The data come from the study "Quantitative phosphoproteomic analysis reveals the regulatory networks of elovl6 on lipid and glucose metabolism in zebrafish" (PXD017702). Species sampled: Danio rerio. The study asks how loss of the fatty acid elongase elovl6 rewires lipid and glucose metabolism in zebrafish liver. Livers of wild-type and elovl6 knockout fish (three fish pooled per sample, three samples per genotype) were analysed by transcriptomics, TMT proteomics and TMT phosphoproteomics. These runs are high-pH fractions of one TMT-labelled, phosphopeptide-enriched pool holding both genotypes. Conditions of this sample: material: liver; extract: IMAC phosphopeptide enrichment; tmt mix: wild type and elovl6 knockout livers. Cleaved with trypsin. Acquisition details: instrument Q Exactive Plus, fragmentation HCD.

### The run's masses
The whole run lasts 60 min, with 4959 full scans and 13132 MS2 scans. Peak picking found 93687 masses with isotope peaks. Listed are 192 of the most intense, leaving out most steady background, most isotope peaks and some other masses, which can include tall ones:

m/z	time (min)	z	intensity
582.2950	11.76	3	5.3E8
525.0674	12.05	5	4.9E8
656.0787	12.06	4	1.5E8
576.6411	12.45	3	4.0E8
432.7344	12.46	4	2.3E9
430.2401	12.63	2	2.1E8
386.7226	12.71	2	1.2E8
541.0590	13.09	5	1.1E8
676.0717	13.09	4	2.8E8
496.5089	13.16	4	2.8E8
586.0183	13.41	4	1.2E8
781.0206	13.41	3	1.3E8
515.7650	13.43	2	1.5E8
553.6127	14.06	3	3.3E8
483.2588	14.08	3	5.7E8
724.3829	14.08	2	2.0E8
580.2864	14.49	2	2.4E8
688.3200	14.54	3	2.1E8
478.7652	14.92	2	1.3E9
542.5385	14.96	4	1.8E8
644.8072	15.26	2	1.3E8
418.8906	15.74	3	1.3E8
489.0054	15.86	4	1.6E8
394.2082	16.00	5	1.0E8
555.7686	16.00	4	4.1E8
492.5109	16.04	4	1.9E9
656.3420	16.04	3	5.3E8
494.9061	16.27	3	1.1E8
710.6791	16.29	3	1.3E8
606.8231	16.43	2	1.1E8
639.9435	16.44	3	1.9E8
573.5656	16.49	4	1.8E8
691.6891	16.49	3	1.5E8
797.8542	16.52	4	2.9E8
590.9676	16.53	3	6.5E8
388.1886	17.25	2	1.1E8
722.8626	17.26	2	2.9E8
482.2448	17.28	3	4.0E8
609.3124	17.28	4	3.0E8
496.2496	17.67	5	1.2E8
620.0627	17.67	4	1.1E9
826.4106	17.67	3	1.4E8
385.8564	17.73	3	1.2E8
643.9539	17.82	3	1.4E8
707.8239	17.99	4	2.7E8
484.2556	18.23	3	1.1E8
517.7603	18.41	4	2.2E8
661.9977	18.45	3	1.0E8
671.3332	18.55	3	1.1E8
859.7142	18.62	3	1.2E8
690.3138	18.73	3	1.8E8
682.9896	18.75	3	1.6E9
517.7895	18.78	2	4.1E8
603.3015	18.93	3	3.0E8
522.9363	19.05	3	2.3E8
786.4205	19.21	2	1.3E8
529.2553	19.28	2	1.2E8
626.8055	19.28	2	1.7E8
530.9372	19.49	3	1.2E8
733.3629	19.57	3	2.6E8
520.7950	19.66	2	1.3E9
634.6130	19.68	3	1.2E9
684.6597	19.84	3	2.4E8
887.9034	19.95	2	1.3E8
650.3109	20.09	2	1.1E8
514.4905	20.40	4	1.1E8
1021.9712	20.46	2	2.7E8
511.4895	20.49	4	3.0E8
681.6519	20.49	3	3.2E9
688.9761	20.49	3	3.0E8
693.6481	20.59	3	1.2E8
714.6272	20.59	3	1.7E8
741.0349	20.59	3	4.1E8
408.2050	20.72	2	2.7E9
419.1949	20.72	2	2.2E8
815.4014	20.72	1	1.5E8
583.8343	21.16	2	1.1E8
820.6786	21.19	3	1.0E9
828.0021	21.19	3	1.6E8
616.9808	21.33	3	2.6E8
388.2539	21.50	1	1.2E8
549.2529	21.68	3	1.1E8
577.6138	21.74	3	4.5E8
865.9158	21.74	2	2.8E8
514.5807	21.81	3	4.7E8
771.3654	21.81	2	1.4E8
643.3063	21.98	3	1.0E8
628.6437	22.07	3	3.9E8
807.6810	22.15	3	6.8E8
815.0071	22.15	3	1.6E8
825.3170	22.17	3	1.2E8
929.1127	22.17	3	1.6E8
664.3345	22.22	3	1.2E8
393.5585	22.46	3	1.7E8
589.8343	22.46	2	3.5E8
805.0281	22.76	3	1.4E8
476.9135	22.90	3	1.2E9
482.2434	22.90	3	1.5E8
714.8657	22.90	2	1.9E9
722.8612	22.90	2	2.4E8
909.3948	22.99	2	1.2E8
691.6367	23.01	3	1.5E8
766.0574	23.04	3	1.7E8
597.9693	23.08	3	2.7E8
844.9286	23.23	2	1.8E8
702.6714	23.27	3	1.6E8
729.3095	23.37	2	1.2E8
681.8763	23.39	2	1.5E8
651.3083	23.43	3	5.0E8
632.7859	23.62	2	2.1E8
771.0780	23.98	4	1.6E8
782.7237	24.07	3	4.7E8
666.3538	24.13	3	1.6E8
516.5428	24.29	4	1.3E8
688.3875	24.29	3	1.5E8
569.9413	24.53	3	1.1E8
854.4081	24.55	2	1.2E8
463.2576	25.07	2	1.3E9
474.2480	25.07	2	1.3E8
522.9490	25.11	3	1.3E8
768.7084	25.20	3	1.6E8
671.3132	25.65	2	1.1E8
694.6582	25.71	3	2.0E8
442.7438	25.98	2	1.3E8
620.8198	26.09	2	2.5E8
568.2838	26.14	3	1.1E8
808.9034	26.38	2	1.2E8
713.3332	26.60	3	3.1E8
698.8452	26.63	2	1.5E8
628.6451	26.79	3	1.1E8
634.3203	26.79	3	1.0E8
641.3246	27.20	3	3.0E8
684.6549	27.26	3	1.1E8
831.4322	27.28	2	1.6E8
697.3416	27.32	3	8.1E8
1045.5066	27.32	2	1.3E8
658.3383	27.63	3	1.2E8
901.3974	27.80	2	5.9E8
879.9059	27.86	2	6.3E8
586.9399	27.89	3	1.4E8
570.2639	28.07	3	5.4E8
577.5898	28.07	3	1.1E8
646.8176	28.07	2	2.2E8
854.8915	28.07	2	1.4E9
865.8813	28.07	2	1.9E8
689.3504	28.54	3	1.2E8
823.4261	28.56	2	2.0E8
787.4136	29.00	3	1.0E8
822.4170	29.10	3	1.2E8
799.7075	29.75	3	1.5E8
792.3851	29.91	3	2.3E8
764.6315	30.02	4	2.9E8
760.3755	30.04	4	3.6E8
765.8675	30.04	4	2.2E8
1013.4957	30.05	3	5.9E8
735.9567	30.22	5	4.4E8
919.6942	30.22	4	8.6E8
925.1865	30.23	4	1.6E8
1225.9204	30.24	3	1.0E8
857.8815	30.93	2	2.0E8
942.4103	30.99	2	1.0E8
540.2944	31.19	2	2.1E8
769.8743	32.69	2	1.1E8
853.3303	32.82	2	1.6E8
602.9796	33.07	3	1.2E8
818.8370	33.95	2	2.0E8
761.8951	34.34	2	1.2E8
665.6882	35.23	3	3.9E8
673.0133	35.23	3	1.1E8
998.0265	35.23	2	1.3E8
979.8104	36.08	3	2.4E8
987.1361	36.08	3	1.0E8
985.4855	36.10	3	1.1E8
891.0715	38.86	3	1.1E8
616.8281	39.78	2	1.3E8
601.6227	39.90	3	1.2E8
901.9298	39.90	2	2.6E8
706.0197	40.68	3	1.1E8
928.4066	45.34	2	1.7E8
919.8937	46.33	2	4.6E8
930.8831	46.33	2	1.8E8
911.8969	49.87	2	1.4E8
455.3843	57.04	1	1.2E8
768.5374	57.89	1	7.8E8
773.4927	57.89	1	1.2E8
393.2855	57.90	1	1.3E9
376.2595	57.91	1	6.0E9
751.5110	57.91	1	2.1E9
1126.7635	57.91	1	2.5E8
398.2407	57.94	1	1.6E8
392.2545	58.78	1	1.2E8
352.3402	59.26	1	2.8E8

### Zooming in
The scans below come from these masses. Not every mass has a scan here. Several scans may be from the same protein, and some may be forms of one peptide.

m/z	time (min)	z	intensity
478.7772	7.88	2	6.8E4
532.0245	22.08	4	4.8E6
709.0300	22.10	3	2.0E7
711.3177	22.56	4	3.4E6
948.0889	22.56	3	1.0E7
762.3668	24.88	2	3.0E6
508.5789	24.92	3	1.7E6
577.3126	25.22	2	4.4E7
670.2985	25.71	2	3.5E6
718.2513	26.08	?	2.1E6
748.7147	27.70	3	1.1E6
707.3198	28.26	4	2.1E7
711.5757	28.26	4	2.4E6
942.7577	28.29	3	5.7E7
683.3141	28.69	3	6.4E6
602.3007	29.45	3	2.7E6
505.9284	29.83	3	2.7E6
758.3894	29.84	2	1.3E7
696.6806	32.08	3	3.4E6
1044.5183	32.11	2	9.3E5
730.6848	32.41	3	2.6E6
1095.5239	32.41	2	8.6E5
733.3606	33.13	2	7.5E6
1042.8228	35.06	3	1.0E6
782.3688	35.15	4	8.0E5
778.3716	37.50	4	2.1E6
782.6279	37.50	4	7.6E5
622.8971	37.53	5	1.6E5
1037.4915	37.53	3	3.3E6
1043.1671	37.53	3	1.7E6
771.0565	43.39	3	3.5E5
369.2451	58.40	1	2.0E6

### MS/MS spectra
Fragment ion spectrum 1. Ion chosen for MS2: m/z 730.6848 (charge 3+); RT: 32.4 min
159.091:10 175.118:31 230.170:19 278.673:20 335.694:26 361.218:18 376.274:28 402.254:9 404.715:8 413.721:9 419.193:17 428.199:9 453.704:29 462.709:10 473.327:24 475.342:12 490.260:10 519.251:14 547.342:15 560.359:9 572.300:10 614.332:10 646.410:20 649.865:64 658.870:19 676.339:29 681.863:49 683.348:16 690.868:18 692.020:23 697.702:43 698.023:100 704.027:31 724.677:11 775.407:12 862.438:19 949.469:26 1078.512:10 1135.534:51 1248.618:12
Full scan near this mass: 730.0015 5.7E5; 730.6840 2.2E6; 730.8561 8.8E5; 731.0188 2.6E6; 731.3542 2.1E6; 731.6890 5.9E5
Fragment matches: y(1) +R = 175.118, y(3) +SV = 361.218, y(4) +E = 490.260, y(5) +W = 676.339, y(6) +V = 775.407, y(7) +S = 862.438, y(8) +S = 949.469, y(9) +E = 1078.512, y(10) +G = 1135.534, y(11) +I = 1248.618, b(5)(2+) = 428.199, b(3)-H3PO4(2+) = 278.673, b(4)-H3PO4(2+) = 335.694, b(5)-H2O(2+) = 419.193, b(6)-H2O(2+) = 462.709, b(7)-H2O(2+) = 519.251, b(9)-H3PO4(2+) = 572.300, precursor-H3PO4(3+) = 698.023, precursor-H2O(3+) = 724.677, immonium W = 159.091, intact tag = 230.170
Candidate: (tmt)-RTS(ph)NSSIGESSVWESVR
ID confidence: 0.80
Other contenders: (tmt)-RT(ph)SNSSIGESSVWESVR (0.20)
From: Kinesin-like protein kif7 (kif7, Q58G59)

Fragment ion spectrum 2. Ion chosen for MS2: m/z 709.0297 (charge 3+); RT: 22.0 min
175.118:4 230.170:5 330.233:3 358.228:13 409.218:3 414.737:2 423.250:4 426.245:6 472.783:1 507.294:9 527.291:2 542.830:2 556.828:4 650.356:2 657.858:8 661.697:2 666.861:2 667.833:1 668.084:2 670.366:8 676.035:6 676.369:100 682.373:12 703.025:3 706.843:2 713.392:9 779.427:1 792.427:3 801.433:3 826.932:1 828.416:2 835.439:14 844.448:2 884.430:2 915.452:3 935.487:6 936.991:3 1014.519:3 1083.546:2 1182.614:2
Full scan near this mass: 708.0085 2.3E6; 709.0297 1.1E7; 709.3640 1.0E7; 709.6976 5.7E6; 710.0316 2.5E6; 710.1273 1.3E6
Fragment matches: y(1) +R = 175.118, y(4) +PPG = 426.245, y(5) +T = 527.291, y(7) +SV = 713.392, y(8) +D = 828.416, y(9) +S = 915.452, y(10) +V = 1014.519, y(16)(2+) = 884.430, b(1) +(tmt)-Q = 358.228, b(5)(2+) = 423.250, b(6)(2+) +V = 472.783, b(10)(2+) = 706.843, y(4)-NH3 = 409.218, y(11)-H3PO4 = 1083.546, y(12)-H3PO4 = 1182.614, y(16)-H3PO4(2+) = 835.439, b(5)-NH3(2+) = 414.737, b(7)-H3PO4(2+) = 507.294, b(8)-H3PO4(2+) = 556.828, b(10)-H3PO4(2+) = 657.858, b(13)-H3PO4(2+) = 801.433, a(1) = 330.233, precursor-H3PO4(3+) = 676.369, precursor-H2O(3+) = 703.025, intact tag = 230.170
Candidate: (tmt)-QPPHRVS(ph)VSDSVTPPGR
ID confidence: 0.99
From: Rho guanine nucleotide exchange factor 1 isoform X1 (arhgef1, A0A8M9P7X5)

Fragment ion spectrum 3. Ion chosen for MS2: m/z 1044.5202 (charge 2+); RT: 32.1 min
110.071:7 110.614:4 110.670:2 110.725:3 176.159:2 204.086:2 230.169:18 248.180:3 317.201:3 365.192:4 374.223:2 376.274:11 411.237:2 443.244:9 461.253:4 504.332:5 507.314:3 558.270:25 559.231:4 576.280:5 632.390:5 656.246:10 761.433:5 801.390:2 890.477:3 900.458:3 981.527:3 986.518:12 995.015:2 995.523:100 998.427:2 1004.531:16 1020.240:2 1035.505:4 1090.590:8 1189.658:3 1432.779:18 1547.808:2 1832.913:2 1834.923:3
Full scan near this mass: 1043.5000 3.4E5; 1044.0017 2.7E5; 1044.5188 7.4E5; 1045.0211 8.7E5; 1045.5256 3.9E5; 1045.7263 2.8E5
Fragment matches: y(1) +K(tmt) = 376.274, y(2) +Q = 504.332, y(3) +Q = 632.390, y(4) +E = 761.433, y(5) +E = 890.477, y(7) +SL = 1090.590, y(8) +V = 1189.658, y(11) +GSV = 1432.779, y(12) +N(deam) = 1547.808, b(1) +(tmt)-S = 317.201, b(2) +G = 374.223, b(4) +S(ph)N(deam) = 656.246, b(8) = 998.427, b(3)-H3PO4 = 443.244, b(4)-H3PO4 = 558.270, b(7)-H3PO4 = 801.390, b(8)-H3PO4 = 900.458, precursor-H3PO4(2+) = 995.523, precursor-H2O(2+) = 1035.505, intact tag = 230.169
Candidate: (tmt)-SGS(ph)N(deam)GSVVSLEEQQK(tmt)
ID confidence: 0.90
From: Kinesin-like protein kif7 (kif7, Q58G59)

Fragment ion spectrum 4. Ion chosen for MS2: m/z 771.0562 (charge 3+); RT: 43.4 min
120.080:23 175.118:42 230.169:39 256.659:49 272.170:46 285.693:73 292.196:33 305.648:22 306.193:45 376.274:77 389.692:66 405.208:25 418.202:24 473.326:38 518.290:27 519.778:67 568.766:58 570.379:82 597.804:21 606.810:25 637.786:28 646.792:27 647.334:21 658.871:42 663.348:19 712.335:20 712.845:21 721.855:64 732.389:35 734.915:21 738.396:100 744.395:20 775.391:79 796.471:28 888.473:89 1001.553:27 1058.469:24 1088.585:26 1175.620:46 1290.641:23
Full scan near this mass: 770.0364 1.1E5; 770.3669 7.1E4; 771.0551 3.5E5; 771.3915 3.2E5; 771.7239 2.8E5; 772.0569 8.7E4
Fragment matches: y(1) +R = 175.118, y(3) +TE = 405.208, y(4) +L = 518.290, y(5) +E = 647.334, y(6) +Q = 775.391, y(7) +I = 888.473, y(8) +I = 1001.553, y(9) +S = 1088.585, y(10) +S = 1175.620, y(11) +D = 1290.641, b(3)(2+) +(tmt)-RGS(ph) = 305.648, b(9)(2+) = 568.766, b(12)(2+) +SSI = 712.335, b(3)-H3PO4(2+) = 256.659, b(4)-H3PO4(2+) = 306.193, b(5)-H2O(2+) = 389.692, b(6)-H2O(2+) = 418.202, b(9)-H3PO4(2+) = 519.778, b(11)-H3PO4(2+) = 606.810, b(11)-H2O(2+) = 646.792, b(12)-H3PO4(2+) = 663.348, precursor-H3PO4(3+) = 738.396, intact tag = 230.169
Candidate: (tmt)-RGS(ph)VSGPADSSIIQELTER
ID confidence: 0.99
From: GRIP and coiled-coil domain-containing protein 2 isoform X1 (gcc2, A0AC58GFB8)

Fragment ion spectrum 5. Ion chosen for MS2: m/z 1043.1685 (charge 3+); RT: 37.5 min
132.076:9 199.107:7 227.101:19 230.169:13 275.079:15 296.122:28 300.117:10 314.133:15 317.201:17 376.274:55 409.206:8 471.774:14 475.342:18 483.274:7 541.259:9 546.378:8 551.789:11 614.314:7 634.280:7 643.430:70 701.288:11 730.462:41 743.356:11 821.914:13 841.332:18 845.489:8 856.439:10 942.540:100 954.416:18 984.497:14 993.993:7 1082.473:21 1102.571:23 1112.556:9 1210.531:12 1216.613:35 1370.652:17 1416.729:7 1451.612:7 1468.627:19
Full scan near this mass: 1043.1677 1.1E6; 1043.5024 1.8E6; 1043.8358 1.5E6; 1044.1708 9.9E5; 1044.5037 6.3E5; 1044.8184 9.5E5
Fragment matches: y(1) +K(tmt) = 376.274, y(2) +V = 475.342, y(3) +A = 546.378, y(4) +P = 643.430, y(5) +S = 730.462, y(6) +D = 845.489, y(7) +P = 942.540, y(7)(2+) = 471.774, y(8) +C(cam) = 1102.571, y(8)(2+) = 551.789, y(9) +N = 1216.613, y(11) +SI = 1416.729, b(1) +(tmt)-S = 317.201, b(5) = 841.332, b(6) +L = 954.416, b(7) +Q = 1082.473, b(8) +Q = 1210.531, b(11) +GSN = 1468.627, b(3)-H3PO4 = 483.274, b(4)-H3PO4 = 614.314, b(5)-H3PO4 = 743.356, b(6)-H3PO4 = 856.439, b(7)-H3PO4 = 984.497, b(8)-H3PO4 = 1112.556, b(11)-H3PO4 = 1370.652, b(11)-NH3 = 1451.612, internal NC(cam) = 275.079, internal PDS = 300.117, intact tag = 230.169
Candidate: (tmt)-SPS(ph)MELQQGSNP(ox)ESINC(cam)PDSPAVK(tmt) picked at isotope +1
ID confidence: 0.99
From: DENN domain-containing protein 4C isoform X1 (dennd4c, A0A8M2BE44)

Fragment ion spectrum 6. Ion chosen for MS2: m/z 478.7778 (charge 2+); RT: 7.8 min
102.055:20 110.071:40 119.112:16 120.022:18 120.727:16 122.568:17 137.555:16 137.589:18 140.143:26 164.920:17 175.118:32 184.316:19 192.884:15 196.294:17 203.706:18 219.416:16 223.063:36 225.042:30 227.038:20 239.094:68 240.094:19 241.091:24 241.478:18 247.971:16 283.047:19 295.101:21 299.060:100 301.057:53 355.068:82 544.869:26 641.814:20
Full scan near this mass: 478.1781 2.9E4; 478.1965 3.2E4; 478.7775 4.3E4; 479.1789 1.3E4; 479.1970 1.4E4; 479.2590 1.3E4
Fragment matches: none
Candidate: unknown

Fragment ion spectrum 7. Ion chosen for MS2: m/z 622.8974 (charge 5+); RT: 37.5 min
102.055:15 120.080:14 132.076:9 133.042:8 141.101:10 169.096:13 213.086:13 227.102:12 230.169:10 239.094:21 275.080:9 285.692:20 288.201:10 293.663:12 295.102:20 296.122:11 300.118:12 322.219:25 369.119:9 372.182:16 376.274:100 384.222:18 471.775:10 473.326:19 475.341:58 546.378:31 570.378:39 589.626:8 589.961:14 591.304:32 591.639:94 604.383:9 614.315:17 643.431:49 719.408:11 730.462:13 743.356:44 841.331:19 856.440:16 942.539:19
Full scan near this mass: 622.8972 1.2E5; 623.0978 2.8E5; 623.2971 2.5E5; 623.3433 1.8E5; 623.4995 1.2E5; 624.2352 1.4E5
Fragment matches: y(1) +K(tmt) = 376.274, y(2) +V = 475.341, y(3) +A = 546.378, y(4) +P = 643.431, y(4)(2+) = 322.219, y(5) +S = 730.462, y(7) +PD = 942.539, y(7)(2+) = 471.775, b(5) = 841.331, b(4)-H3PO4 = 614.315, b(5)-H3PO4 = 743.356, b(6)-H3PO4 = 856.440, internal PA-CO = 141.101, internal PA = 169.096, internal PD = 213.086, internal PE = 227.102, internal NC(cam) = 275.080, internal PDS = 300.118, immonium E = 102.055, immonium C(cam) = 133.042, intact tag = 230.169
Candidate: (tmt)-S(ph)PSMELQQGSNPESINC(cam)PDSPAVK(tmt)
ID confidence: 0.60
Other contenders: (tmt)-SPS(ph)MELQQGSNPESINC(cam)PDSPAVK(tmt) (0.30)
From: DENN domain-containing protein 4C isoform X1 (dennd4c, A0A8M2BE44)

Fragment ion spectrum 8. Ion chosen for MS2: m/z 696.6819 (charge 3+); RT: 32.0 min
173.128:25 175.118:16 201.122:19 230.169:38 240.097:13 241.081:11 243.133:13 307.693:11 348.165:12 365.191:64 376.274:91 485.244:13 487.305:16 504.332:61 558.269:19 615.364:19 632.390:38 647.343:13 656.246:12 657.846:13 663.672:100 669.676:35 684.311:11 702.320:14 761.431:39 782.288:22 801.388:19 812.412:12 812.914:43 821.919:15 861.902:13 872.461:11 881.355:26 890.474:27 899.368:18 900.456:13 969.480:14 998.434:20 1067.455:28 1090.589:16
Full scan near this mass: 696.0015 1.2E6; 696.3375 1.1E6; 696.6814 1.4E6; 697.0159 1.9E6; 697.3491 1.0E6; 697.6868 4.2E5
The same neutral mass as scan 3, at another charge and at about the same time. A modification may sit on another residue here, which would move the fragments between the two sites. Recurring here: that scan's b(8), y(1), y(2), y(3), y(4), y(5) and y(7).
Fragment matches: y(1) +K(tmt) = 376.274, y(2) +Q = 504.332, y(3) +Q = 632.390, y(4) +E = 761.431, y(5) +E = 890.474, y(7) +SL = 1090.589, b(7) = 899.368, b(8) +V = 998.434, y(2)-NH3 = 487.305, y(3)-NH3 = 615.364, y(5)-H2O = 872.461, b(4)-H2O = 558.269, b(6)-H3PO4 = 702.320, b(6)-H2O = 782.288, b(7)-H3PO4 = 801.388, b(7)-H2O = 881.355, b(8)-H3PO4 = 900.456, b(9)-H2O = 1067.455, internal SL-CO = 173.128, internal SL = 201.122, internal LE = 243.133, intact tag = 230.169
Candidate: (tmt)-SGSN(deam)GS(ph)VVSLEEQQK(tmt)
ID confidence: 0.90
From: Kinesin-like protein kif7 (kif7, Q58G59)

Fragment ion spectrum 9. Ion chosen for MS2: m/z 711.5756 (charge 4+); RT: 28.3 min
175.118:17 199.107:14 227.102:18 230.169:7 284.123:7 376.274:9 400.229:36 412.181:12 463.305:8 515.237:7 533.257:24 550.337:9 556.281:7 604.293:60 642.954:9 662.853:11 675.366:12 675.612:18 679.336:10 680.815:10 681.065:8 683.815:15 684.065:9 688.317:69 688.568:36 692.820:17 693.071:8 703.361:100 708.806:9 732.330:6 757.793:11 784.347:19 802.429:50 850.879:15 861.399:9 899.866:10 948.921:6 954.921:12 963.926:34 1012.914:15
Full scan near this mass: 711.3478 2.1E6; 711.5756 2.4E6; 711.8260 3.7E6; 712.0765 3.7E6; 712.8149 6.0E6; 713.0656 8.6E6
Fragment matches: y(1) +R = 175.118, y(3) +PQ = 400.229, y(13)(2+) = 757.793, y(16)(2+) +GQV = 899.866, b(3) +(tmt)-GMD = 533.257, b(4) +A = 604.293, b(5) +V = 703.361, b(6) +V = 802.429, y(5)-H3PO4 = 556.281, y(9)-H3PO4(2+) = 515.237, y(13)-H3PO4(2+) = 708.806, y(16)-H3PO4(2+) = 850.879, a(5) = 675.366, intact tag = 230.169
Candidate: (tmt)-GMDAVVP(ox)EGQVGSQDSDRDSS(ph)PQR picked at isotope +1
ID confidence: 0.90
From: Lariat debranching enzyme (dbr1, Q7T3E4)

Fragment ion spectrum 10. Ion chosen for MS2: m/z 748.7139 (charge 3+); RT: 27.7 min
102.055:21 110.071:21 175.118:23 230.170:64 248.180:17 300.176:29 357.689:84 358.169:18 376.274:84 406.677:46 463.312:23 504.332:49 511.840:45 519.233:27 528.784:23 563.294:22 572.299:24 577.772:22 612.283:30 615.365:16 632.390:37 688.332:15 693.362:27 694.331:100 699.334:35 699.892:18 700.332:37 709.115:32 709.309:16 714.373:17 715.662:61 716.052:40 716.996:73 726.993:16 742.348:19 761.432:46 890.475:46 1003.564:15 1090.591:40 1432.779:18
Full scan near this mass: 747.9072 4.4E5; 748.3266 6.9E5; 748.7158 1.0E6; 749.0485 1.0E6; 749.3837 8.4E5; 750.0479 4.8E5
Relative to scan 3, this peptide measures about 156.09 Da heavier. The peaks in common include scan 3's y(1), y(2), y(3), y(4), y(5) and y(7).
Fragment matches: y(1) +K(tmt) = 376.274, y(2) +Q = 504.332, y(3) +Q = 632.390, y(4) +E = 761.432, y(5) +E = 890.475, y(6) +L = 1003.564, y(7) +S = 1090.591, b(9)(2+) = 577.772, b(12)(2+) +SLE = 742.348, y(3)-NH3 = 615.365, b(4)-H2O(2+) = 300.176, b(5)-H2O = 714.373, b(5)-H2O(2+) = 357.689, b(8)-H2O(2+) = 519.233, b(9)-H3PO4(2+) = 528.784, b(10)-H3PO4(2+) = 572.299, b(10)-H2O(2+) = 612.283, b(12)-H3PO4(2+) = 693.362, precursor-H3PO4(3+) = 716.052, immonium E = 102.055, intact tag = 230.170
Candidate: (tmt)-RSGSN(deam)GS(ph)VVSLEEQQK(tmt)
ID confidence: 0.90
From: Kinesin-like protein kif7 (kif7, Q58G59)

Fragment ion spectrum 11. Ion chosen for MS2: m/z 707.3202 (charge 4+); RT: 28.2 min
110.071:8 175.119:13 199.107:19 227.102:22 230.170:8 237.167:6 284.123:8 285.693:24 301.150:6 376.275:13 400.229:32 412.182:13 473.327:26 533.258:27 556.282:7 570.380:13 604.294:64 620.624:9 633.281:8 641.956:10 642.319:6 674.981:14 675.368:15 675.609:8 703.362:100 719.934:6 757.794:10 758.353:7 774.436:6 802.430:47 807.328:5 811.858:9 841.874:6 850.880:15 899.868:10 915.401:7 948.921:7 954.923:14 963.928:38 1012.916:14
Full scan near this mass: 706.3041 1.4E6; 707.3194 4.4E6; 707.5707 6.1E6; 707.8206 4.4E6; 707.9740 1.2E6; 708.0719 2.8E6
Fragment matches: y(1) +R = 175.119, y(3) +PQ = 400.229, y(13)(2+) = 757.794, y(14)(2+) +V = 807.328, y(16)(2+) +GQ = 899.868, y(18)(2+) +PE = 1012.916, y(18)(3+) = 675.609, b(3) +(tmt)-GMD = 533.258, b(4) +A = 604.294, b(5) +V = 703.362, b(6) +V = 802.430, y(5)-H3PO4 = 556.282, y(16)-H3PO4(2+) = 850.880, y(17)-H3PO4(2+) = 915.401, y(18)-H3PO4(2+) = 963.928, a(5) = 675.368, a(6) = 774.436, internal PE-CO = 199.107, internal PE = 227.102, internal PEG = 284.123, internal PEGQ = 412.182, intact tag = 230.170
Candidate: (tmt)-GMDAVVPEGQVGSQDSDRDSS(ph)PQR
ID confidence: 0.75
Other contenders: (tmt)-GMDAVVPEGQVGSQDSDRDS(ph)SPQR (0.15)
From: Lariat debranching enzyme (dbr1, Q7T3E4)

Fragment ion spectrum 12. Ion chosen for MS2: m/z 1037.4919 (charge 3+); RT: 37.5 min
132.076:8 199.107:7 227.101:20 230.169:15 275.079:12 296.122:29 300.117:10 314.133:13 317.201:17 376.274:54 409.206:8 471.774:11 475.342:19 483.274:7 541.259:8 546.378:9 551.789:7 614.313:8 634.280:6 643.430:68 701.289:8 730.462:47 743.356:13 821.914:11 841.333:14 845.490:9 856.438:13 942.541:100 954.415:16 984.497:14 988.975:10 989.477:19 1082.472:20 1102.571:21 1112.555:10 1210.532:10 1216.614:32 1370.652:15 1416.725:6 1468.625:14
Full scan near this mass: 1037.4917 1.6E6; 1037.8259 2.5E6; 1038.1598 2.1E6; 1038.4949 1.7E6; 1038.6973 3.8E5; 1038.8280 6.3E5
Fragment matches: y(1) +K(tmt) = 376.274, y(2) +V = 475.342, y(3) +A = 546.378, y(4) +P = 643.430, y(5) +S = 730.462, y(6) +D = 845.490, y(7) +P = 942.541, y(7)(2+) = 471.774, y(8) +C(cam) = 1102.571, y(8)(2+) = 551.789, y(9) +N = 1216.614, y(11) +SI = 1416.725, y(13)(2+) +PE = 821.914, b(1) +(tmt)-S = 317.201, b(5) = 841.333, b(6) +L = 954.415, b(7) +Q = 1082.472, b(8) +Q = 1210.532, b(11) +GSN = 1468.625, b(3)-H3PO4 = 483.274, b(4)-H3PO4 = 614.313, b(5)-H3PO4 = 743.356, b(6)-H3PO4 = 856.438, b(7)-H3PO4 = 984.497, b(8)-H3PO4 = 1112.555, b(11)-H3PO4 = 1370.652, internal PE-CO = 199.107, internal PE = 227.101, internal NC(cam) = 275.079, internal PES-H2O = 296.122, internal PDS = 300.117, internal PES = 314.133, internal PESIN = 541.259, internal PESINC(cam) = 701.289, intact tag = 230.169
Candidate: (tmt)-SPS(ph)MELQQGSNPESINC(cam)PDSPAVK(tmt)
ID confidence: 0.95
From: DENN domain-containing protein 4C isoform X1 (dennd4c, A0A8M2BE44)

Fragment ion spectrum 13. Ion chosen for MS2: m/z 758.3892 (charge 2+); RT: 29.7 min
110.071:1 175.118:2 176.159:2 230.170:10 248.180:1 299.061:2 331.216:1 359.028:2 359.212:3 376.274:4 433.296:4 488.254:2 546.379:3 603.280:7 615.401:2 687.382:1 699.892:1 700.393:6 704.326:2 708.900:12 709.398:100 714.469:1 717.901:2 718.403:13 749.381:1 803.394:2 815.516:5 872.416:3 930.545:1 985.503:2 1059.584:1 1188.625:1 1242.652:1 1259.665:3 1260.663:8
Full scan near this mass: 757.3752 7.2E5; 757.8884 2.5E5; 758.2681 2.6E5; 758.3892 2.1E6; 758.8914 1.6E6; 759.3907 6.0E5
Fragment matches: y(1) +K(tmt) = 376.274, y(2) +G = 433.296, y(3) +L = 546.379, b(1) +(tmt)-E = 359.212, b(2) +E = 488.254, b(3) +D = 603.280, b(4) +T = 704.326, b(5) +V = 803.394, y(4)-H3PO4 = 615.401, y(5)-H3PO4 = 714.469, y(6)-H3PO4 = 815.516, y(7)-H3PO4 = 930.545, y(8)-H3PO4 = 1059.584, b(6)-H3PO4 = 872.416, b(7)-H3PO4 = 985.503, a(1) = 331.216, precursor-H3PO4(2+) = 709.398, precursor-H2O(2+) = 749.381, intact tag = 230.170
Candidate: (tmt)-EEDTVS(ph)LGK(tmt)
ID confidence: 0.99
From: Vacuolar protein sorting-associated protein 18 homolog (vps18, P59015)

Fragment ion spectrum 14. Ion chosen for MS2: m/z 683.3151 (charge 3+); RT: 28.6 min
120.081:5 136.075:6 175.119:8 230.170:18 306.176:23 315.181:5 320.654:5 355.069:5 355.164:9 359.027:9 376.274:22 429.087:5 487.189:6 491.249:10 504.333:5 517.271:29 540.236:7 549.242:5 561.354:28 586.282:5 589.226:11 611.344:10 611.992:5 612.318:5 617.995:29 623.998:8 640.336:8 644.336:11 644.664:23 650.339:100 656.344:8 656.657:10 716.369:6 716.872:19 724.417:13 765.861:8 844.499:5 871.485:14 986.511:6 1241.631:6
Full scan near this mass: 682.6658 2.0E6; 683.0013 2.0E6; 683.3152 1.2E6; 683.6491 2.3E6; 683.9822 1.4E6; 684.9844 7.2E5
Fragment matches: y(1) +K(tmt) = 376.274, y(2) +Q = 504.333, y(3) +G = 561.354, y(4) +Y = 724.417, y(5) +F = 871.485, y(6) +D = 986.511, y(9) +PSA = 1241.631, b(3)(2+) +(tmt)-S(ph)RS = 320.654, b(8)(2+) = 589.226, b(4)-H3PO4(2+) = 355.164, b(6)-H2O(2+) = 487.189, b(8)-H3PO4(2+) = 540.236, immonium F = 120.081, immonium Y = 136.075, intact tag = 230.170
Candidate: (tmt)-S(ph)RSS(ph)PSADFYGQK(tmt)
ID confidence: 0.60
Other contenders: (tmt)-SRS(ph)S(ph)PSADFYGQK(tmt) (0.25)
From: Protein Shroom2 isoform X1 (shroom2a, A0A8M6YZQ7)

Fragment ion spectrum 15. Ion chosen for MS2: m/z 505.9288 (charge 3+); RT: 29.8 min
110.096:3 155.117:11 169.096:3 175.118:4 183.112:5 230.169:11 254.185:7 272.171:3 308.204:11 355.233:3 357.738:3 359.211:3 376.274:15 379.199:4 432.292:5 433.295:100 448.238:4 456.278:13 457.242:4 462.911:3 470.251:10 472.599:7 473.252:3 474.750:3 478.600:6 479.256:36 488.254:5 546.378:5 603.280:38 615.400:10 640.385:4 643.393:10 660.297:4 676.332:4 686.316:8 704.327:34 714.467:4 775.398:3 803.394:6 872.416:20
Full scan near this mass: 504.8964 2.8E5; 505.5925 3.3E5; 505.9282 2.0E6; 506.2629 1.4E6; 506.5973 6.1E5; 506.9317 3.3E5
Same neutral mass as scan 13, at another charge and at about the same time. Recurring here: that scan's b(1), b(2), b(3), b(4), b(5), y(1), y(2) and y(3).
Fragment matches: y(1) +K(tmt) = 376.274, y(2) +G = 433.295, y(3) +L = 546.378, b(1) +(tmt)-E = 359.211, b(2) +E = 488.254, b(3) +D = 603.280, b(4) +T = 704.327, b(5) +V = 803.394, y(4)-H3PO4 = 615.400, y(4)-H3PO4(2+) = 308.204, y(5)-H3PO4 = 714.467, y(5)-H3PO4(2+) = 357.738, b(4)-H2O = 686.316, b(6)-H3PO4 = 872.416, a(4) = 676.332, a(5) = 775.398, intact tag = 230.169
Candidate: (tmt)-EEDTVS(ph)LGK(tmt)
ID confidence: 0.99
From: Vacuolar protein sorting-associated protein 18 homolog (vps18, P59015)

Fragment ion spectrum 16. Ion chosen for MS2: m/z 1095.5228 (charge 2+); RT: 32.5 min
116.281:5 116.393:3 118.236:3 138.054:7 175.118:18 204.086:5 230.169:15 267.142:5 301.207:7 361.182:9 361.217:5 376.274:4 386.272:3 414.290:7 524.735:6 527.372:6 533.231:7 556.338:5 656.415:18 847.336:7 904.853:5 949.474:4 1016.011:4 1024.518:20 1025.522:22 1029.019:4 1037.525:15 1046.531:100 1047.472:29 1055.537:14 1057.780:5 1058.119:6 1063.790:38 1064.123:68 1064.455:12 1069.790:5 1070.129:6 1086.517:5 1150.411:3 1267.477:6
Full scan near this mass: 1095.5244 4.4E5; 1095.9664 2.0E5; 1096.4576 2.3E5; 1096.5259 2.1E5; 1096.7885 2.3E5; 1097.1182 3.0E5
Fragment matches: y(1) +R = 175.118, y(3) +SV = 361.217, y(8) = 949.474, b(1) +(tmt)-R = 386.272, b(3)-H3PO4 = 556.338, precursor-H3PO4(2+) = 1046.531, precursor-H2O(2+) = 1086.517, intact tag = 230.169
Candidate: (tmt)-RTS(ph)NSSIGESSVWESVR
ID confidence: 0.45
Other contenders: (tmt)-RTSNSS(ph)IGESSVWESVR (0.15); (tmt)-RT(ph)SNSSIGESSVWESVR (0.15); (tmt)-RTSNS(ph)SIGESSVWESVR (0.10)
From: Kinesin-like protein kif7 (kif7, Q58G59)

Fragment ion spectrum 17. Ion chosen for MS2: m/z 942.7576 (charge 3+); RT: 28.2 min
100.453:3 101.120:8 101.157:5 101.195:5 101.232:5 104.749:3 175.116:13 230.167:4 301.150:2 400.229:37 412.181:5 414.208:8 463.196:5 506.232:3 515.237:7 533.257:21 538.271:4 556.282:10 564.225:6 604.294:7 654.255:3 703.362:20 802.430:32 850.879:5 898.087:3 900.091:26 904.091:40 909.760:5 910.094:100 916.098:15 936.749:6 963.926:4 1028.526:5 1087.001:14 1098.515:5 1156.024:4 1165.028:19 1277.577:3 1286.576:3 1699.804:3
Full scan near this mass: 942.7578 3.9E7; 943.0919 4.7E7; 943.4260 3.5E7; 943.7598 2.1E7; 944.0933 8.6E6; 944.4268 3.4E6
Fragment matches: y(1) +R = 175.116, y(3) +PQ = 400.229, y(5) +SS(ph) = 654.255, y(7)(2+) +RD = 463.196, y(9)(2+) +SD = 564.225, b(3) +(tmt)-GMD = 533.257, b(4) +A = 604.294, b(5) +V = 703.362, b(6) +V = 802.430, b(8) +PE = 1028.526, b(15) = 1699.804, b(19)(2+) = 1087.001, y(5)-H3PO4 = 556.282, y(7)-H3PO4(2+) = 414.208, y(9)-H3PO4(2+) = 515.237, y(16)-H3PO4(2+) = 850.879, y(18)-H3PO4(2+) = 963.926, y(21)-H3PO4(2+) = 1098.515, y(22)-H3PO4(2+) = 1156.024, b(21)-H3PO4(2+) = 1165.028, b(23)-H3PO4(2+) = 1277.577, precursor-H3PO4(3+) = 910.094, precursor-H2O(3+) = 936.749, internal PEGQ = 412.181, intact tag = 230.167
Candidate: (tmt)-GMDAVVPEGQVGSQDSDRDSS(ph)PQR
ID confidence: 0.85
From: Lariat debranching enzyme (dbr1, Q7T3E4)

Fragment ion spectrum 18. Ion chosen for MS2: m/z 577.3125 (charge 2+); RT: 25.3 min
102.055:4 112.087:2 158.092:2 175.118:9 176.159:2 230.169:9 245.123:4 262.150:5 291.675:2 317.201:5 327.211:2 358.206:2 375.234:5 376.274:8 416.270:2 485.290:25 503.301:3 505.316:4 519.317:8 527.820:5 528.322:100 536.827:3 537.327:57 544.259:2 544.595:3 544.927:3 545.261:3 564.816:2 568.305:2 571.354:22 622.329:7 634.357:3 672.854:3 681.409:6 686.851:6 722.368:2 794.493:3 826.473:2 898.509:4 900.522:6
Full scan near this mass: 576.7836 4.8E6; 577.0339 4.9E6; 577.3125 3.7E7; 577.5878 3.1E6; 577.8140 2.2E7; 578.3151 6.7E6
Fragment matches: y(1) +R = 175.118, y(2) +S = 262.150, y(3) +I = 375.234, y(5) +PV = 571.354, b(1) +(tmt)-S = 317.201, b(2) +V = 416.270, y(1)-NH3 = 158.092, y(2)-NH3 = 245.123, y(3)-NH3 = 358.206, b(3)-H3PO4 = 485.290, b(5)-H3PO4 = 681.409, b(6)-H3PO4 = 794.493, precursor-H3PO4(2+) = 528.322, precursor-H2O(2+) = 568.305, immonium R-NH3 = 112.087, intact tag = 230.169
Candidate: (tmt)-SVS(ph)PVISR
ID confidence: 0.99
From: Nuclear cap-binding protein subunit 3 (ncbp3, Q803E1)

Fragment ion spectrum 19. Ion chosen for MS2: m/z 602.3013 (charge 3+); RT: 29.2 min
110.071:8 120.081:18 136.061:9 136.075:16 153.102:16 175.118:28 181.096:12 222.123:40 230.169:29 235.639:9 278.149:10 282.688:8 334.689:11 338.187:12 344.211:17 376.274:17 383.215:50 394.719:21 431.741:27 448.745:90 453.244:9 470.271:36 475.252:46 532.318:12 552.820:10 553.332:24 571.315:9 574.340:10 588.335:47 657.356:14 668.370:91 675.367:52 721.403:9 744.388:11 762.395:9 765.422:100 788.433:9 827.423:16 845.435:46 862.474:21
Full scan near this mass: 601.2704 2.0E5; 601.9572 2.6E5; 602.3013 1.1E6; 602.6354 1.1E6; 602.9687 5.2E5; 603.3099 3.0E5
Fragment matches: y(1) +R = 175.118, y(4) +PPT = 470.271, y(4)(2+) = 235.639, y(5) +T = 571.315, y(6) +P = 668.370, y(6)(2+) = 334.689, y(7) +P = 765.422, y(7)(2+) = 383.215, y(8) +P = 862.474, y(8)(2+) = 431.741, b(1) +(tmt)-N = 344.211, b(2) +M = 475.252, b(3) +I = 588.335, b(4) +S = 675.367, b(5) +S = 762.395, y(4)-NH3 = 453.244, b(4)-H2O = 657.356, b(5)-H2O = 744.388, b(6)-H3PO4 = 845.435, intact tag = 230.169
Candidate: (tmt)-NMISST(ph)PPPTPPTR
ID confidence: 0.90
Other contenders: (tmt)-NMISS(ph)TPPPTPPTR (0.05)
From: Protein Shroom2 isoform X1 (shroom2a, A0A8M6YZQ7)

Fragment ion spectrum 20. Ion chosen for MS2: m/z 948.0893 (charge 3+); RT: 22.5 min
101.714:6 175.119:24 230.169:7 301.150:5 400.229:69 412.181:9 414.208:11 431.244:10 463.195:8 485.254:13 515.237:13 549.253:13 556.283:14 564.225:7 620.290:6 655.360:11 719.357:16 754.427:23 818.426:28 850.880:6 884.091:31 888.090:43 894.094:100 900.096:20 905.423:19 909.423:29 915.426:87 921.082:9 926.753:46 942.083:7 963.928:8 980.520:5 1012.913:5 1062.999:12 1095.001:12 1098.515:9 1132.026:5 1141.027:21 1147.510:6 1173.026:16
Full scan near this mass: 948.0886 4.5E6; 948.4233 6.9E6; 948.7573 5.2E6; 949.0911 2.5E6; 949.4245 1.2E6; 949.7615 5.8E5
Against scan 17, the neutral mass is about 16.00 Da heavier. The peaks in common include scan 17's y(1), y(3), y(7)(2+) and y(9)(2+). Moved by the same mass, divided by the ion's charge: scan 17's b(3) to 549.253, b(4) to 620.290, b(5) to 719.357, b(6) to 818.426, b(19)(2+) to 1095.001.
Fragment matches: y(1) +R = 175.119, y(3) +PQ = 400.229, y(7)(2+) = 463.195, y(9)(2+) +SD = 564.225, y(18)(2+) = 1012.913, y(21)(2+) +AVV = 1147.510, b(3) +(tmt)-GM(ox)D = 549.253, b(4) +A = 620.290, b(5) +V = 719.357, b(6) +V = 818.426, b(19)(2+) = 1095.001, y(5)-H3PO4 = 556.283, y(7)-H3PO4(2+) = 414.208, y(9)-H3PO4(2+) = 515.237, y(16)-H3PO4(2+) = 850.880, y(18)-H3PO4(2+) = 963.928, y(20)-H3PO4(2+) = 1062.999, y(21)-H3PO4(2+) = 1098.515, b(3)-CH4SO = 485.254, b(5)-CH4SO = 655.360, b(6)-CH4SO = 754.427, b(8)-CH4SO = 980.520, b(21)-H3PO4(2+) = 1173.026, precursor-H3PO4(3+) = 915.426, precursor-CH4SO(3+) = 926.753, precursor-H2O(3+) = 942.083, internal PEGQ = 412.181, intact tag = 230.169
Candidate: (tmt)-GM(ox)DAVVPEGQVGSQDSDRDSS(ph)PQR
ID confidence: 0.85
From: Lariat debranching enzyme (dbr1, Q7T3E4)

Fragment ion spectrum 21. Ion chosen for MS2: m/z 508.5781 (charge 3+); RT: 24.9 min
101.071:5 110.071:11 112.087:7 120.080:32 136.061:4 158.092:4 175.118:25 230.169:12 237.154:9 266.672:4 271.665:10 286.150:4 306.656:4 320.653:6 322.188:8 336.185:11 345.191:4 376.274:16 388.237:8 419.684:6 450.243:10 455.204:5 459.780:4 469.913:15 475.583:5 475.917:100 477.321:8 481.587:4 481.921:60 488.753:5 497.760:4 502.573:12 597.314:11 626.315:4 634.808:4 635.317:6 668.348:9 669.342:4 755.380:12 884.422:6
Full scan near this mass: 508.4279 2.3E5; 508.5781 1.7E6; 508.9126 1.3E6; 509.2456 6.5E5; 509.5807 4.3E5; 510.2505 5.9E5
Fragment matches: y(1) +R = 175.118, y(3) +FQ = 450.243, y(4) +F = 597.314, y(5) +A = 668.348, y(6) +S = 755.380, y(7) +E = 884.422, b(2)(2+) +(tmt)-SR = 237.154, b(3)(2+) +S(ph) = 320.653, y(1)-NH3 = 158.092, y(2)-NH3 = 286.150, b(3)-H3PO4(2+) = 271.665, b(4)-H3PO4(2+) = 336.185, b(5)-H2O(2+) = 419.684, b(6)-H2O(2+) = 455.204, b(7)-H3PO4(2+) = 488.753, b(9)-H3PO4(2+) = 626.315, precursor-H3PO4(3+) = 475.917, precursor-H2O(3+) = 502.573, immonium Q = 101.071, immonium R-NH3 = 112.087, immonium F = 120.080, intact tag = 230.169
Candidate: (tmt)-SRS(ph)ESAFFQR
ID confidence: 0.80
Other contenders: (tmt)-S(ph)RSESAFFQR (0.15)
From: Protein SOGA3a (mtcl3a, F1QC39)

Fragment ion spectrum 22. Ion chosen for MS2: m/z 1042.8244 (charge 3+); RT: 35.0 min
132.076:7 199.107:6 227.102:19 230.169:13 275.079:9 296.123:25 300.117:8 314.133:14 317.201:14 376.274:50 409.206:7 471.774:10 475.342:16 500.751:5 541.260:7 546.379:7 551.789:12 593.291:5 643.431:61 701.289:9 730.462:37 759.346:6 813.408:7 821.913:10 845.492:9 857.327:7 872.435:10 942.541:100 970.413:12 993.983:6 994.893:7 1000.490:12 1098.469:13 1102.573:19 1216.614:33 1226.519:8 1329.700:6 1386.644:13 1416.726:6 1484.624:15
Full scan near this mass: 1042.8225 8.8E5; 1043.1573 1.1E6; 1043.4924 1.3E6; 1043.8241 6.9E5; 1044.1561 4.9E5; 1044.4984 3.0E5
Relative to scan 12, the neutral mass is about 16.00 Da heavier. Shared peaks include scan 12's y(6), y(7), y(7)(2+), y(8), y(8)(2+), y(9), y(11) and y(13)(2+). Shifted by that mass: scan 12's b(5) to 857.327, b(6) to 970.413, b(7) to 1098.469, b(8) to 1226.519, b(11) to 1484.624.
Fragment matches: y(1) +K(tmt) = 376.274, y(2) +V = 475.342, y(3) +A = 546.379, y(4) +P = 643.431, y(5) +S = 730.462, y(6) +D = 845.492, y(7) +P = 942.541, y(7)(2+) = 471.774, y(8) +C(cam) = 1102.573, y(8)(2+) = 551.789, y(9) +N = 1216.614, y(10) +I = 1329.700, y(11) +S = 1416.726, y(13)(2+) +PE = 821.913, b(1) +(tmt)-S = 317.201, b(5) = 857.327, b(6) +L = 970.413, b(7) +Q = 1098.469, b(8) +Q = 1226.519, b(11) +GSN = 1484.624, y(13)-NH3(2+) = 813.408, b(5)-H3PO4 = 759.346, b(6)-H3PO4 = 872.435, b(7)-H3PO4 = 1000.490, b(11)-H3PO4 = 1386.644, internal PE-CO = 199.107, internal PE = 227.102, internal NC(cam) = 275.079, internal PES-H2O = 296.123, internal PDS = 300.117, internal PES = 314.133, internal PESIN = 541.260, internal PESINC(cam) = 701.289, intact tag = 230.169
Candidate: (tmt)-SPS(ph)M(ox)ELQQGSNPESINC(cam)PDSPAVK(tmt)
ID confidence: 0.90
Other contenders: (tmt)-S(ph)PSM(ox)ELQQGSNPESINC(cam)PDSPAVK(tmt) (0.10)
From: DENN domain-containing protein 4C isoform X1 (dennd4c, A0A8M2BE44)

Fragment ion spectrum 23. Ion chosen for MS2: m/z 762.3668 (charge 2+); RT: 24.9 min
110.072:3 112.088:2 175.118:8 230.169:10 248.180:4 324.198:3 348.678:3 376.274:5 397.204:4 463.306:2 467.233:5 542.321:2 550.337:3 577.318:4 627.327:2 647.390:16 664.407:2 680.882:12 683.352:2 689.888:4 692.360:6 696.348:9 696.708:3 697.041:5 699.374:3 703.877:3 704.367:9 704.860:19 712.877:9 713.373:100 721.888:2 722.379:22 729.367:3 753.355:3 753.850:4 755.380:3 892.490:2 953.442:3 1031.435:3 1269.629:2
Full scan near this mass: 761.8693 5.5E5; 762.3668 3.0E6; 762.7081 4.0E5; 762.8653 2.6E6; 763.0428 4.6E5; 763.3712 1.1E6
Fragment matches: y(1) +R = 175.118, y(6) = 755.380, y(8)-H3PO4 = 953.442, b(3)-H3PO4 = 542.321, precursor-H3PO4(2+) = 713.373, precursor-H2O(2+) = 753.355, precursor-NH3(2+) = 753.850, immonium R-NH3 = 112.088, intact tag = 230.169
Candidate: (tmt)-SRS(ph)ESAFFQR
ID confidence: 0.60
Other contenders: (tmt)-S(ph)RSESAFFQR (0.30)
From: Protein SOGA3a (mtcl3a, F1QC39)

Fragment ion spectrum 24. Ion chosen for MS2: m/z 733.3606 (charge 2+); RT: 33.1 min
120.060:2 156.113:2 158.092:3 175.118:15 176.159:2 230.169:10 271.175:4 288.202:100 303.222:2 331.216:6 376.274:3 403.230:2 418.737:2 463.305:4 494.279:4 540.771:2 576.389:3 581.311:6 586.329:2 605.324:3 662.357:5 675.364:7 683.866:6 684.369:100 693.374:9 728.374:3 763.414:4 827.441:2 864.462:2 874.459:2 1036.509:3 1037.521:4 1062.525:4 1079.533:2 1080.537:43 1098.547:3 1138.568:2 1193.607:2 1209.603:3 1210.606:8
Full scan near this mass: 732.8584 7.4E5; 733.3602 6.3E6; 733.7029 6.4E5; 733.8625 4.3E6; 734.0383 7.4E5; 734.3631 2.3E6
Fragment matches: y(1) +R = 175.118, y(2) +I = 288.202, y(3) +D = 403.230, y(5) +TT = 605.324, b(1) +(tmt)-T = 331.216, b(2) +Y = 494.279, b(3) +S = 581.311, y(1)-NH3 = 158.092, y(2)-NH3 = 271.175, y(8)-H3PO4 = 874.459, y(9)-H3PO4 = 1037.521, b(5)-H3PO4 = 763.414, b(6)-H3PO4 = 864.462, b(8)-H3PO4 = 1080.537, a(1) = 303.222, precursor-H3PO4(2+) = 684.369, intact tag = 230.169
Candidate: (tmt)-TYSLS(ph)TTDIR
ID confidence: 0.95
From: Protein Shroom2 isoform X1 (shroom2a, A0A8M6YZQ7)

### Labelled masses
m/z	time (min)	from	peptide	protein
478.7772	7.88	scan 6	unlabelled	-
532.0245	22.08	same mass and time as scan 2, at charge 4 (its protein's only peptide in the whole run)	(tmt)-QPPHRVS(ph)VSDSVTPPGR	arhgef1 (rests on one peptide)
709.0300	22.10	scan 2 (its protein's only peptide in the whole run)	(tmt)-QPPHRVS(ph)VSDSVTPPGR	arhgef1 (rests on one peptide)
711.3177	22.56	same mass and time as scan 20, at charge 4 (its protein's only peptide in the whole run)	(tmt)-GM(ox)DAVVPEGQVGSQDSDRDSS(ph)PQR	dbr1 (rests on one peptide)
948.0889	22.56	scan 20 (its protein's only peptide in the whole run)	(tmt)-GM(ox)DAVVPEGQVGSQDSDRDSS(ph)PQR	dbr1 (rests on one peptide)
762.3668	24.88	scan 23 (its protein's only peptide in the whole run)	(tmt)-SRS(ph)ESAFFQR (site uncertain)	mtcl3a (rests on one peptide)
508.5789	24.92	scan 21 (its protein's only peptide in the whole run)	(tmt)-SRS(ph)ESAFFQR (site uncertain)	mtcl3a (rests on one peptide)
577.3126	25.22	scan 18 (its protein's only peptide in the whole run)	(tmt)-SVS(ph)PVISR	ncbp3 (rests on one peptide)
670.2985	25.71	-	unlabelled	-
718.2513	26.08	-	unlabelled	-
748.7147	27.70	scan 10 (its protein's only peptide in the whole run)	(tmt)-RSGSN(deam)GS(ph)VVSLEEQQK(tmt)	kif7 (rests on one peptide)
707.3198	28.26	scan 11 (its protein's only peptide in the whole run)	(tmt)-GMDAVVPEGQVGSQDSDRDSS(ph)PQR (site uncertain)	dbr1 (rests on one peptide)
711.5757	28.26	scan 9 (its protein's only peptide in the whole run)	(tmt)-GMDAVVP(ox)EGQVGSQDSDRDSS(ph)PQR picked at isotope +1	dbr1 (rests on one peptide)
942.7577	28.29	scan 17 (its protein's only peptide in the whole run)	(tmt)-GMDAVVPEGQVGSQDSDRDSS(ph)PQR	dbr1 (rests on one peptide)
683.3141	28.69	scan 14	(tmt)-S(ph)RSS(ph)PSADFYGQK(tmt) (site uncertain)	shroom2a
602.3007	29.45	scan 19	(tmt)-NMISST(ph)PPPTPPTR (site uncertain)	shroom2a
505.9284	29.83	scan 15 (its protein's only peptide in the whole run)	(tmt)-EEDTVS(ph)LGK(tmt)	vps18 (rests on one peptide)
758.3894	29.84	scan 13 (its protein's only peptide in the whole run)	(tmt)-EEDTVS(ph)LGK(tmt)	vps18 (rests on one peptide)
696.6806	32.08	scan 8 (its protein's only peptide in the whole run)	(tmt)-SGSN(deam)GS(ph)VVSLEEQQK(tmt)	kif7 (rests on one peptide)
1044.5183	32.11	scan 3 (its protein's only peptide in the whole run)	(tmt)-SGS(ph)N(deam)GSVVSLEEQQK(tmt)	kif7 (rests on one peptide)
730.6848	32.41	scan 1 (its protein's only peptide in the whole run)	(tmt)-RTS(ph)NSSIGESSVWESVR (site uncertain)	kif7 (rests on one peptide)
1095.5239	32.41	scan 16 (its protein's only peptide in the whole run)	(tmt)-RTS(ph)NSSIGESSVWESVR (site uncertain)	kif7 (rests on one peptide)
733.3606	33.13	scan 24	(tmt)-TYSLS(ph)TTDIR	shroom2a
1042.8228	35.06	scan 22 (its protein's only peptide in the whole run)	(tmt)-SPS(ph)M(ox)ELQQGSNPESINC(cam)PDSPAVK(tmt) (site uncertain)	dennd4c (rests on one peptide)
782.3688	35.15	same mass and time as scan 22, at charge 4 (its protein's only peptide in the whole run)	(tmt)-SPS(ph)M(ox)ELQQGSNPESINC(cam)PDSPAVK(tmt) (site uncertain)	dennd4c (rests on one peptide)
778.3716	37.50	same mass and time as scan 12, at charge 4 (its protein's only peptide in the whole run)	(tmt)-SPS(ph)MELQQGSNPESINC(cam)PDSPAVK(tmt)	dennd4c (rests on one peptide)
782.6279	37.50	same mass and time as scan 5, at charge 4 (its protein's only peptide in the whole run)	(tmt)-SPS(ph)MELQQGSNP(ox)ESINC(cam)PDSPAVK(tmt) picked at isotope +1	dennd4c (rests on one peptide)
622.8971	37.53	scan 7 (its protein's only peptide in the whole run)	(tmt)-S(ph)PSMELQQGSNPESINC(cam)PDSPAVK(tmt) (site uncertain)	dennd4c (rests on one peptide)
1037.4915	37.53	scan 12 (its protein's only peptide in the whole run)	(tmt)-SPS(ph)MELQQGSNPESINC(cam)PDSPAVK(tmt)	dennd4c (rests on one peptide)
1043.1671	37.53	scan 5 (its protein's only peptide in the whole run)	(tmt)-SPS(ph)MELQQGSNP(ox)ESINC(cam)PDSPAVK(tmt) picked at isotope +1	dennd4c (rests on one peptide)
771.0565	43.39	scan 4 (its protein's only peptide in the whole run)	(tmt)-RGS(ph)VSGPADSSIIQELTER	gcc2 (rests on one peptide)
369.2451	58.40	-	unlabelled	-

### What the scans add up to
- Scans 1, 3, 8, 10 and 16: 3 peptides of Kinesin-like protein kif7 (kif7, Q58G59). These scans cover residues 686-702 and 903-918 of its 1363 residues.
- Scans 14, 19 and 24: 3 peptides of Protein Shroom2 isoform X1 (shroom2a, A0A8M6YZQ7). These scans cover residues 368-381, 473-482 and 1035-1047 of its 1717 residues.